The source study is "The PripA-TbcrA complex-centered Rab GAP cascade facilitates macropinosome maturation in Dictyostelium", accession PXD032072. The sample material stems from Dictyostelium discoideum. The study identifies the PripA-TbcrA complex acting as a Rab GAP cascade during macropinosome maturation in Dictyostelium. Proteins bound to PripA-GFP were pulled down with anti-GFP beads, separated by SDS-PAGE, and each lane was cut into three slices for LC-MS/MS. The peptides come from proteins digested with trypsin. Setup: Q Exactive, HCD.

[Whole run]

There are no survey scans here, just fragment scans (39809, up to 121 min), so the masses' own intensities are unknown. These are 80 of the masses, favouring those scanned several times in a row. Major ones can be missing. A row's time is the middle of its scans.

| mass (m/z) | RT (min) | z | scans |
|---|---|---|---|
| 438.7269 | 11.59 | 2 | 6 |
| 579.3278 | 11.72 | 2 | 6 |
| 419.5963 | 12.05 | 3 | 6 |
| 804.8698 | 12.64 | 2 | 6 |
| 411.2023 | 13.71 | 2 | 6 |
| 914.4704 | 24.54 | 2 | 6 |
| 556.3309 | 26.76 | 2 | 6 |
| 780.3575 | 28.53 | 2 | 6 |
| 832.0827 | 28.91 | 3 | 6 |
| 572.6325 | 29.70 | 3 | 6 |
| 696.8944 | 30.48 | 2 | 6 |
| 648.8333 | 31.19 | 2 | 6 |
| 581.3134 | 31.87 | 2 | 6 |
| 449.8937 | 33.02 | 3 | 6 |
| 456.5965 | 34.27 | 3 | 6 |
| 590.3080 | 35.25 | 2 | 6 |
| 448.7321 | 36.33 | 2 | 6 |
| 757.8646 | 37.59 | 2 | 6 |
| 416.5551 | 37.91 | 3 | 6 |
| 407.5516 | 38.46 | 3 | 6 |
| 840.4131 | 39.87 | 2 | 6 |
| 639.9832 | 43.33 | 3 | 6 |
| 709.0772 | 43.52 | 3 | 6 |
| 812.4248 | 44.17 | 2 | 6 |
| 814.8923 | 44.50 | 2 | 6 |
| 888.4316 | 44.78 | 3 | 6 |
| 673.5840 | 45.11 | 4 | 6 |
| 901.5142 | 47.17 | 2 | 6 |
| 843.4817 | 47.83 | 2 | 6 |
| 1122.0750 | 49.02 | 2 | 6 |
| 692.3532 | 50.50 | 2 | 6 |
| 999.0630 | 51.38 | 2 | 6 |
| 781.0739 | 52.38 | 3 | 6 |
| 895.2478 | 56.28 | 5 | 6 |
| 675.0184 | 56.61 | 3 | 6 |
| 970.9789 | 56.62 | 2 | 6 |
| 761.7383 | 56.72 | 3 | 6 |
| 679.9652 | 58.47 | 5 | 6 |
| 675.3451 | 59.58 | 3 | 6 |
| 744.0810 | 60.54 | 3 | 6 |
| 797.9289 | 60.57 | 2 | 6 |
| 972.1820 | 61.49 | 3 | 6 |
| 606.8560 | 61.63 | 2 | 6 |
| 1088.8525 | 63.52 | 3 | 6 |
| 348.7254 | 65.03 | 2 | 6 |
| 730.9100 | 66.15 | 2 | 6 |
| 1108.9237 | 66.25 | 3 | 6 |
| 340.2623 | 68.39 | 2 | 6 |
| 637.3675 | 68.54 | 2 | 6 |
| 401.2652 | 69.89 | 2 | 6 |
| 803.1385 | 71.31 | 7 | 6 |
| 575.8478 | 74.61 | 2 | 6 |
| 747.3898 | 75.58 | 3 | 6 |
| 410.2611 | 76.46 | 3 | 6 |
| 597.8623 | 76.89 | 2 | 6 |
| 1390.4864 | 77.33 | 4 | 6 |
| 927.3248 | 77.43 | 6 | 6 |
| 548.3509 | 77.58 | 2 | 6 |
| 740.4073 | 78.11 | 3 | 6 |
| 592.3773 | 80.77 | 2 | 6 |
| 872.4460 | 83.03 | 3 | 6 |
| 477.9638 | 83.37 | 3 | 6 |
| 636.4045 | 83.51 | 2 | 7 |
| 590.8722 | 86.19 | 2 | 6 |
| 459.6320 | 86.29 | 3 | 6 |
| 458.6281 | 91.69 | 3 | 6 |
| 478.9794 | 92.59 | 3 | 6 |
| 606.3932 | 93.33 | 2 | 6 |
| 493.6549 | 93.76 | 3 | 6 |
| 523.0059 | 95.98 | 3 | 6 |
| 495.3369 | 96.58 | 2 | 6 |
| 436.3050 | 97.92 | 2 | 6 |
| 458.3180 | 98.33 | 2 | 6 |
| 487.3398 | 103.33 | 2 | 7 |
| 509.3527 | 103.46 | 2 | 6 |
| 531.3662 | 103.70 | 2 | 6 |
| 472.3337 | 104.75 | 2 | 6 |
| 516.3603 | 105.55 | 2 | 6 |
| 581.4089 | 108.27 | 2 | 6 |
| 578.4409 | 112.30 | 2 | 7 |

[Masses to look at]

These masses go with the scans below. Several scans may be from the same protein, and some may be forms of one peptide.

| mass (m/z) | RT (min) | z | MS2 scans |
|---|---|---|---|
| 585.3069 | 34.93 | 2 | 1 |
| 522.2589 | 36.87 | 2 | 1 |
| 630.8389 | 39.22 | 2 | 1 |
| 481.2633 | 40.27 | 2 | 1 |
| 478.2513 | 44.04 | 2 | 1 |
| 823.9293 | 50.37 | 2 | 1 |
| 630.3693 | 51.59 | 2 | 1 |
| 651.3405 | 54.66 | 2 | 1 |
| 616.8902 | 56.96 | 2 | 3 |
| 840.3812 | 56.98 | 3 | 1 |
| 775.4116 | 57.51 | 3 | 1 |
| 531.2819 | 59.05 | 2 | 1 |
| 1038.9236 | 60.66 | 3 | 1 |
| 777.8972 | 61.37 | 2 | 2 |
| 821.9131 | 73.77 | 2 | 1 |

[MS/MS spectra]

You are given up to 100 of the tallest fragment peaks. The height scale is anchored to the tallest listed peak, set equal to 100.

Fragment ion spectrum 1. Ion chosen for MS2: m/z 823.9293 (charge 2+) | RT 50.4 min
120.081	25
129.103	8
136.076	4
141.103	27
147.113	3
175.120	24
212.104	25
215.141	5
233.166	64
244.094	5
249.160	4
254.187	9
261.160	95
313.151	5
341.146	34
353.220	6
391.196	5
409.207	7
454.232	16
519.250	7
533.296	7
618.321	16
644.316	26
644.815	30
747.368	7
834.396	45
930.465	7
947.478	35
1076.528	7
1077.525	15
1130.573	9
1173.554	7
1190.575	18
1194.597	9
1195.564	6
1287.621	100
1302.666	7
Peak labels: y1 +R 175.120 | y3 +TD 391.196 | y4 +Q 519.250 | y5 +V 618.321 | y6 +E 747.368 | y7 +S 834.396 | y8 +L 947.478 | y9 +E 1076.528 | y10 +N 1190.575 | y11 +P 1287.621 | y11²⁺ 644.316 | b2 +IF 261.160 | y8-NH3 930.465 | y10-NH3 1173.554 | a2 233.166 | int PN 212.104 | int NE 244.094 | int PNE 341.146 | int PNEL 454.232 | immonium F 120.081 | y11²⁺ iso1 644.815
Candidate: IFVPNELSEVQTDR
ID confidence: 0.99
Could also be: none found
Protein: Uncharacterized protein (DDB_G0271036, Q55CC7)

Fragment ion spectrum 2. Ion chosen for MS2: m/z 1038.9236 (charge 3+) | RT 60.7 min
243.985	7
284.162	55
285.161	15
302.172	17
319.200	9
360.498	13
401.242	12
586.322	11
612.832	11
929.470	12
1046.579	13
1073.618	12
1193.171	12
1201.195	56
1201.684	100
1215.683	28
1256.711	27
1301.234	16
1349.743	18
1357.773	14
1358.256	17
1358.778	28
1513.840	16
Peak labels: y3 +TAK 319.200 | y12 1215.683 | y15 +GQI 1513.840 | y20²⁺ 1046.579 | y23²⁺ +PVI 1201.195 | y26²⁺ +NAQ 1357.773 | b3 +STL 302.172 | b4 +V 401.242 | b6 +NA 586.322 | y9-NH3 929.470 | y24-NH3²⁺ 1256.711 | b3-H2O 284.162
Candidate: STLVNAQPVIVQTLHGQIGIVQNGNLTTAK
ID confidence: 0.90
Could also be: none found
Protein: Amidophosphoribosyltransferase (purF, Q86A85)

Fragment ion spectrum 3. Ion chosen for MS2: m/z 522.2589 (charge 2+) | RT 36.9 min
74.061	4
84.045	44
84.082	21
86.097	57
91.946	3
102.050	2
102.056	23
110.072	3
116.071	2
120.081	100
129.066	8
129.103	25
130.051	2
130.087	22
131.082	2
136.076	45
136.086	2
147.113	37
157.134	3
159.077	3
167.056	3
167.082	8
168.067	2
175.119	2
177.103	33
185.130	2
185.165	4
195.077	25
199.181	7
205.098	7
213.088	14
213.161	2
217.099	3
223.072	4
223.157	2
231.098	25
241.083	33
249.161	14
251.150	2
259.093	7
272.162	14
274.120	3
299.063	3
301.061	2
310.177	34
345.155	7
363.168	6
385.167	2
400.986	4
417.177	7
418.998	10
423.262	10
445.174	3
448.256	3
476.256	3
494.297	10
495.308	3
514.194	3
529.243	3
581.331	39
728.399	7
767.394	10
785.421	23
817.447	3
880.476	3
Peak labels: y1 +K 147.113 | y2 +Y 310.177 | y3 +L 423.262 | y4 +A 494.297 | y5 +S 581.331 | y6 +F 728.399 | y7 +G 785.421 | b2 +EE 259.093 | y1-H2O 129.103 | y1-NH3 130.087 | b2-H2O 241.083 | b4-H2O 445.174 | a1 102.056 | a2 231.098 | int SA-CO 131.082 | int AL-CO 157.134 | int SA 159.077 | int GF-CO 177.103 | int AL 185.130 | int GF 205.098 | int SAL 272.162 | int GFSA 363.168 | immonium E-H2O 84.045 | immonium K-NH3 84.082 | immonium L/I 86.097 | immonium F 120.081 | immonium Y 136.076
Candidate: EEGFSALYK
ID confidence: 0.99
Could also be: none found
Protein: Probable mitochondrial 2-oxodicarboxylate carrier (mcfT, Q55GE2)

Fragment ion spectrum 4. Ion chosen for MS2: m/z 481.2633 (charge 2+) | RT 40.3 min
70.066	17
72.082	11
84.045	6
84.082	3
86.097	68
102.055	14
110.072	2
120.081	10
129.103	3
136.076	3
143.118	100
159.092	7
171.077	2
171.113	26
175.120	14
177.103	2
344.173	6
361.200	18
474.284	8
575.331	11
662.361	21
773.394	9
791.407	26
Peak labels: y1 +R 175.120 | y2 +W 361.200 | y3 +I 474.284 | y4 +T 575.331 | y5 +S 662.361 | y6 +E 791.407 | b2 +GL 171.113 | y2-NH3 344.173 | y6-H2O 773.394 | a2 143.118 | immonium E-H2O 84.045 | immonium L/I 86.097 | immonium E 102.055 | immonium W 159.092
Candidate: GLESTIWR
ID confidence: 0.99
Could also be: none found
Protein: Probable mitochondrial 2-oxodicarboxylate carrier (mcfT, Q55GE2)

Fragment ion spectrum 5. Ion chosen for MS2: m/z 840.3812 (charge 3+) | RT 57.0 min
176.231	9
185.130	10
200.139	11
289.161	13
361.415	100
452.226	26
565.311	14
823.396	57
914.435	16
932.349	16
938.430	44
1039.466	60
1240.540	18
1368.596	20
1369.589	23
Peak labels: y2 +NR 289.161 | y3 +Y 452.226 | y4 +I 565.311 | y6 +EE 823.396 | y7 +D 938.430 | y8 +T 1039.466 | y11 +EEA 1368.596 | y11 iso1 1369.589
Candidate: NTAM[Oxidation]NTFQNIEEATDEEIYNR
ID confidence: 0.90
Could also be: none found
Protein: Uncharacterized protein (DDB_G0288329, Q54J36)

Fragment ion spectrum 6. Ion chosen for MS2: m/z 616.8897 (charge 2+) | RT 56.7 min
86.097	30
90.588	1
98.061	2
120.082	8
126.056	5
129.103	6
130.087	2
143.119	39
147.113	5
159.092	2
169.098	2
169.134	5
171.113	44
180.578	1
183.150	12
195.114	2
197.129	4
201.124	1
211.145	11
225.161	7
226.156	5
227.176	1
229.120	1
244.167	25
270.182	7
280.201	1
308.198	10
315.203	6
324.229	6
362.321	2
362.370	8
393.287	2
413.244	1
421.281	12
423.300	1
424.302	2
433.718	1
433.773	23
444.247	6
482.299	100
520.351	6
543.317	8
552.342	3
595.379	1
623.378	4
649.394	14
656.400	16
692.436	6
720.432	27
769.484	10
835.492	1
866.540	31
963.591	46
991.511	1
Peak labels: y1 +K 147.113 | y2 +P 244.167 | y3 +A 315.203 | y4 +E 444.247 | y5 +V 543.317 | y6 +L 656.400 | y7 +I 769.484 | y8 +P 866.540 | y8²⁺ 433.773 | y9 +P 963.591 | y9²⁺ 482.299 | b2 +GI 171.113 | b3 +V 270.182 | y1-H2O 129.103 | y1-NH3 130.087 | y2-H2O 226.156 | a2 143.119 | int AP 169.098 | int VP-CO 169.134 | int PI-CO 183.150 | int PP 195.114 | int VP 197.129 | int VE-CO 201.124 | int PI 211.145 | int IL 227.176 | int VE 229.120 | int PPI 308.198 | int PIL 324.229 | int LVEA 413.244 | int PPIL 421.281 | int PILV 423.300 | int PPILV 520.351 | int PILVE 552.342 | int PILVEA 623.378 | int PPILVE 649.394 | immonium L/I 86.097
Candidate: GIVPPILVEAPK
ID confidence: 0.99
Could also be: none found
Protein: Probable mitochondrial 2-oxodicarboxylate carrier (mcfT, Q55GE2)

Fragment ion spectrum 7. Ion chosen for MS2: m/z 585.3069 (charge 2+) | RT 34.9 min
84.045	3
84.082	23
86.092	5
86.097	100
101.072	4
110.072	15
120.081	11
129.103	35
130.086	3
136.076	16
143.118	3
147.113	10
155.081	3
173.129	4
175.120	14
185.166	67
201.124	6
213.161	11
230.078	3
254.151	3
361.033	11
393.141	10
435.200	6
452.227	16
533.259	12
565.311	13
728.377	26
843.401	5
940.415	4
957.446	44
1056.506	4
Peak labels: y1 +R 175.120 | y3 +YN 452.227 | y4 +I 565.311 | y5 +Y 728.377 | y6 +D 843.401 | y7 +N 957.446 | y8 +V 1056.506 | b2 +LV 213.161 | y3-NH3 435.200 | y7-NH3 940.415 | a2 185.166 | int ND 230.078 | int NDY 393.141 | immonium L/I 86.097 | immonium Y 136.076
Candidate: LVNDYIYNR
ID confidence: 0.99
Could also be: none found
Protein: Uncharacterized protein (DDB_G0280615, Q54V50)

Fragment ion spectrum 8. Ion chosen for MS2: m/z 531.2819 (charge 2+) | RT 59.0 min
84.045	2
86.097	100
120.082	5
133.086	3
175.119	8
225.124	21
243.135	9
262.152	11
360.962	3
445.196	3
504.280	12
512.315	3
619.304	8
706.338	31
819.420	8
Peak labels: y1 +R 175.119 | y2 +S 262.152 | y4 +IE 504.280 | y5 +D 619.304 | y6 +S 706.338 | y7 +I 819.420 | b2 +[Acetyl]-SL 243.135 | b2-H2O 225.124 | int SDIE 445.196 | immonium E-H2O 84.045 | immonium L/I 86.097
Candidate: [Acetyl]-SLISDIESR
ID confidence: 0.99
Could also be: none found
Protein: Uncharacterized protein (DDB_G0280615, Q54V50)

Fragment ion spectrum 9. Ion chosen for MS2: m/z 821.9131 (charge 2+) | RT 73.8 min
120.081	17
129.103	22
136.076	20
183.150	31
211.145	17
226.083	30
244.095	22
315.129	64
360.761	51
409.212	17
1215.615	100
Peak labels: y10 1215.615 | b2 +[Acetyl]-SN 244.095 | b3 +A 315.129 | b2-H2O 226.083 | int LP-CO 183.150 | int LP 211.145
Candidate: [Acetyl]-SNALPLDEWVETAR
ID confidence: 0.60
Could also be: none found
Protein: Serine/threonine-protein phosphatase 6 catalytic subunit (ppp6c, Q9U9A3), if the peptide is right

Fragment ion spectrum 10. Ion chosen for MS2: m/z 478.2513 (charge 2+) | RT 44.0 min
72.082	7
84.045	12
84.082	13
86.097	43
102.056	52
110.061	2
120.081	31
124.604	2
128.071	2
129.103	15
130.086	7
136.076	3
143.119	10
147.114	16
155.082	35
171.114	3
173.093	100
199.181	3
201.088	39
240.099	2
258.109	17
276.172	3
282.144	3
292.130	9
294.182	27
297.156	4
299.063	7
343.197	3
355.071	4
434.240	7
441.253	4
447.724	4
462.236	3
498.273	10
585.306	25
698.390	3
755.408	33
Peak labels: y1 +K 147.114 | y2 +F 294.182 | y3 +F 441.253 | y4 +G 498.273 | y5 +S 585.306 | y6 +L 698.390 | y7 +G 755.408 | b2 +AE 201.088 | b3 +G 258.109 | y1-H2O 129.103 | y1-NH3 130.086 | y2-H2O 276.172 | b3-H2O 240.099 | a2 173.093 | int GL-CO 143.119 | int GL 171.114 | int SGF 292.130 | immonium E-H2O 84.045 | immonium K-NH3 84.082 | immonium L/I 86.097 | immonium E 102.056 | immonium F 120.081
Candidate: AEGLSGFFK
ID confidence: 0.99
Could also be: none found
Protein: Probable mitochondrial 2-oxodicarboxylate carrier (mcfT, Q55GE2)

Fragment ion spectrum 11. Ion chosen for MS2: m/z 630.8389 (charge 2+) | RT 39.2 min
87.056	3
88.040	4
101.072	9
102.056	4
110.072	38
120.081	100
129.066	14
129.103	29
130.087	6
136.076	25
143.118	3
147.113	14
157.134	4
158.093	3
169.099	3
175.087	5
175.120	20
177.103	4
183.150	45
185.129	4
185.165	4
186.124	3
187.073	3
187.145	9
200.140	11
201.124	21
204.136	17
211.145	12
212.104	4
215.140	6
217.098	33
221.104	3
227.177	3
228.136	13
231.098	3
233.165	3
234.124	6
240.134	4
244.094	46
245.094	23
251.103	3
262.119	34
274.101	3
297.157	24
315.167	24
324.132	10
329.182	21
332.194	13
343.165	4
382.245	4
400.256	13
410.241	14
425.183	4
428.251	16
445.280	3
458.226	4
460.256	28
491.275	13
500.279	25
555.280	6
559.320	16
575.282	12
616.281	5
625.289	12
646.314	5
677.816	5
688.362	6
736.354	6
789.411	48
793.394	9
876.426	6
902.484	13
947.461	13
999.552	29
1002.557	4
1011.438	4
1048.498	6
Peak labels: y1 +K 147.113 | y2 +G 204.136 | y3 +Q 332.194 | y4 +I 445.280 | y5 +N 559.320 | y6 +E 688.362 | y7 +T 789.411 | y8 +L 902.484 | y9 +P 999.552 | y9²⁺ 500.279 | b2 +FN 262.119 | y1-H2O 129.103 | y1-NH3 130.087 | y2-H2O 186.124 | y3-NH3 315.167 | y4-NH3 428.251 | y9-H2O²⁺ 491.275 | b2-NH3 245.094 | a2 234.124 | int LTEN 458.226 | int PLTEN 555.280 | immonium N 87.056 | immonium Q 101.072 | immonium E 102.056 | immonium F 120.081
Candidate: FNPLTENIQGK
ID confidence: 0.99
Could also be: none found
Protein: Amidophosphoribosyltransferase (purF, Q86A85)

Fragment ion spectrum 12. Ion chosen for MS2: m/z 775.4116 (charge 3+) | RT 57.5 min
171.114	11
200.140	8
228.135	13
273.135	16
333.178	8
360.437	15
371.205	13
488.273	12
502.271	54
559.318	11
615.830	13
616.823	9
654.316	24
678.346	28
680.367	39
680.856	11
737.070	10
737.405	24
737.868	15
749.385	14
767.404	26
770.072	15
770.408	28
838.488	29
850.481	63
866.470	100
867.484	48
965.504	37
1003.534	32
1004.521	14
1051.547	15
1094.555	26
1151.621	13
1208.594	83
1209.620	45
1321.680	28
Peak labels: y6 680.367 | y8 +GI 850.481 | y9 +N[Deamidated] 965.504 | y10 +E 1094.555 | y11 +N 1208.594 | y12 +I 1321.680 | b3 +DVR 371.205 | b6 +PGE 654.316 | b7 +I 767.404 | b8 +V 866.470 | b9 +H 1003.534 | b9²⁺ 502.271 | b11²⁺ +IN 615.830 | b13²⁺ +EN[Deamidated] 737.868 | y14-H2O²⁺ 770.408 | b7-H2O 749.385 | int GI 171.114 | int IN-CO 200.140 | int IN 228.135
Candidate: DVRPGEIVHINEN[Deamidated]GITSFIGR
ID confidence: 0.99
Could also be: none found
Protein: Amidophosphoribosyltransferase (purF, Q86A85)

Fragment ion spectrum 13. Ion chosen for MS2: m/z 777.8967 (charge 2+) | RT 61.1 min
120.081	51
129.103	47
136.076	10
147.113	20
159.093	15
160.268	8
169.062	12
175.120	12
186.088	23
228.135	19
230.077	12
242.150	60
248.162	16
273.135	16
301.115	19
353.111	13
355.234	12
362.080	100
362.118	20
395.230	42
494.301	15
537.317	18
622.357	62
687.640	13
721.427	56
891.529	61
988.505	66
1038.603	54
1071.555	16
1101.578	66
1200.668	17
Peak labels: y1 +K 147.113 | y2 +T 248.162 | y3 +F 395.230 | y4 +V 494.301 | y6 +GA 622.357 | y7 +V 721.427 | y9 +GL 891.529 | y10 +F 1038.603 | b2 +AN 186.088 | b3 +D 301.115 | y1-H2O 129.103 | b2-NH3 169.062 | int VGA 228.135 | int ND 230.077 | immonium F 120.081
Candidate: ANDSEFGLVGAVFTK
ID confidence: 0.99
Could also be: none found
Protein: Aldehyde dehydrogenase (DDB_G0288521, Q54IU0)

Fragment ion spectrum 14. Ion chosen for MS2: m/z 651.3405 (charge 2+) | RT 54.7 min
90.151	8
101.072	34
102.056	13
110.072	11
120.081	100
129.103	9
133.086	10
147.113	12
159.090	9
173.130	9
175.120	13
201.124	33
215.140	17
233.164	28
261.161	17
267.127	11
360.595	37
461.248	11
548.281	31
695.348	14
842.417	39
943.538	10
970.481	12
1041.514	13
Peak labels: y1 +R 175.120 | y5 461.248 | y6 +S 548.281 | y7 +F 695.348 | y8 +F 842.417 | y9 +Q 970.481 | y10 +A 1041.514 | b2 +LF 261.161 | a2 233.164 | immonium Q 101.072 | immonium F 120.081
Candidate: LFAQFFSAGTGR
ID confidence: 0.99
Could also be: none found
Protein: Calmodulin (DDB_G0291810, Q54E45)

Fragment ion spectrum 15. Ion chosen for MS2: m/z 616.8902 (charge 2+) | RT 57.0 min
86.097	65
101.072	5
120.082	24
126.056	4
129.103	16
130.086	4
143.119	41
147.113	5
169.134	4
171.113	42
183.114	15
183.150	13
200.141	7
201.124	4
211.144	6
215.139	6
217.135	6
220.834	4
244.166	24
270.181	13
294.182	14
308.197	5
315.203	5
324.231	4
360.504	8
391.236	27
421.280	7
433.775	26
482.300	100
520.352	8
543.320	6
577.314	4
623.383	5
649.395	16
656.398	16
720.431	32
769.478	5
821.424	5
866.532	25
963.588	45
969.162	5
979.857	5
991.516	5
Same precursor as scan 6 and at about the same time. The peaks in common include that scan's y3, y5, y6, y7, y8, y8²⁺, y9 and y9²⁺.
Peak labels: y1 +K 147.113 | y2 +P 244.166 | y3 +A 315.203 | y5 +VE 543.320 | y6 +L 656.398 | y7 +I 769.478 | y8 +P 866.532 | y8²⁺ 433.775 | y9 +P 963.588 | y9²⁺ 482.300 | b2 +GI 171.113 | b3 +V 270.181 | y1-H2O 129.103 | y1-NH3 130.086 | a2 143.119 | int PI-CO 183.150 | int PI 211.144 | int VPP 294.182 | int PPI 308.197 | int PIL 324.231 | int PPIL 421.280 | int PPILV 520.352 | int PPILVE 649.395 | immonium L/I 86.097
Candidate: GIVPPILVEAPK
ID confidence: 0.99
Could also be: none found
Protein: Probable mitochondrial 2-oxodicarboxylate carrier (mcfT, Q55GE2)

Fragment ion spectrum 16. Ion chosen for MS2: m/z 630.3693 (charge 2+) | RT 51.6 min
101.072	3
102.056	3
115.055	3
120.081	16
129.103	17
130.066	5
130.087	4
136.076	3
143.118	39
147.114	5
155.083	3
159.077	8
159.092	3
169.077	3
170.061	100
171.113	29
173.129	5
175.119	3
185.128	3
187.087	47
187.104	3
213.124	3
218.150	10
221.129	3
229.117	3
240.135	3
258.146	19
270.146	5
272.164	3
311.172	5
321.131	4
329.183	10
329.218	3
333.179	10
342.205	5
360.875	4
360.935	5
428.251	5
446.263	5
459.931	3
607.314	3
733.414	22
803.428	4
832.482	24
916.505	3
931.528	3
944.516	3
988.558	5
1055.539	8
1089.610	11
Peak labels: y1 +K 147.114 | y2 +A 218.150 | y3 +D 333.179 | y4 +L 446.263 | y7 +SSI 733.414 | y8 +V 832.482 | y10 +GV 988.558 | y11 +T 1089.610 | b2 +AV 171.113 | b3 +T 272.164 | b4 +G 329.183 | b5 +V 428.251 | y1-H2O 129.103 | y1-NH3 130.087 | b4-H2O 311.172 | a2 143.118 | int VTG-H2O 240.135 | int VTG 258.146 | int ILD 342.205
Candidate: AVTGVVSSILDAK
ID confidence: 0.99
Could also be: none found
Protein: RNaseL inhibitor-like protein (abcE1, Q8T8P2)

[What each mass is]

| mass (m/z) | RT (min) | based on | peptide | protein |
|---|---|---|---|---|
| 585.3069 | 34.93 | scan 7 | LVNDYIYNR | Uncharacterized protein (Q54V50) |
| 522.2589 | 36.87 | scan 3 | EEGFSALYK | mcfT |
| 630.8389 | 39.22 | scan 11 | FNPLTENIQGK | purF |
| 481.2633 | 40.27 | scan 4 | GLESTIWR | mcfT |
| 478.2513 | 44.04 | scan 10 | AEGLSGFFK | mcfT |
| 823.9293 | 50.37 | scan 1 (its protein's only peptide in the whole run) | IFVPNELSEVQTDR | Uncharacterized protein (Q55CC7) (rests on one peptide) |
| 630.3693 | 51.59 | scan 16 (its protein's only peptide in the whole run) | AVTGVVSSILDAK | abcE1 (rests on one peptide) |
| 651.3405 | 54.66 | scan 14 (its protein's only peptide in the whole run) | LFAQFFSAGTGR | Calmodulin (Q54E45) (rests on one peptide) |
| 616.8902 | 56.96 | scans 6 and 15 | GIVPPILVEAPK | mcfT |
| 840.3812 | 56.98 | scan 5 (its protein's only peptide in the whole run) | NTAM[Oxidation]NTFQNIEEATDEEIYNR | Uncharacterized protein (Q54J36) (rests on one peptide) |
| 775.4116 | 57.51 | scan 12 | DVRPGEIVHINEN[Deamidated]GITSFIGR | purF |
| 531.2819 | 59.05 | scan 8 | [Acetyl]-SLISDIESR | Uncharacterized protein (Q54V50) |
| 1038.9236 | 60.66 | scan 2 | STLVNAQPVIVQTLHGQIGIVQNGNLTTAK | purF |
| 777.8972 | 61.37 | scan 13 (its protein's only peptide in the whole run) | ANDSEFGLVGAVFTK | Aldehyde dehydrogenase (Q54IU0) (rests on one peptide) |
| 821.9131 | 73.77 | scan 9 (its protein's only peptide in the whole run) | [Acetyl]-SNALPLDEWVETAR (uncertain) | ppp6c, if the peptide is right (rests on one peptide) |

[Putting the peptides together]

- Scans 2, 11 and 12: 3 peptides of Amidophosphoribosyltransferase (purF, Q86A85). These scans cover residues 102-131, 247-267 and 375-385 of its 521 residues.
- Scans 3, 4, 6, 10 and 15: 4 peptides of Probable mitochondrial 2-oxodicarboxylate carrier (mcfT, Q55GE2). These scans cover residues 79-90, 166-182 and 261-269 of its 300 residues.
- Scans 7 and 8: 2 peptides of Uncharacterized protein (DDB_G0280615, Q54V50). These scans cover residues 2-10 and 543-551 of its 625 residues.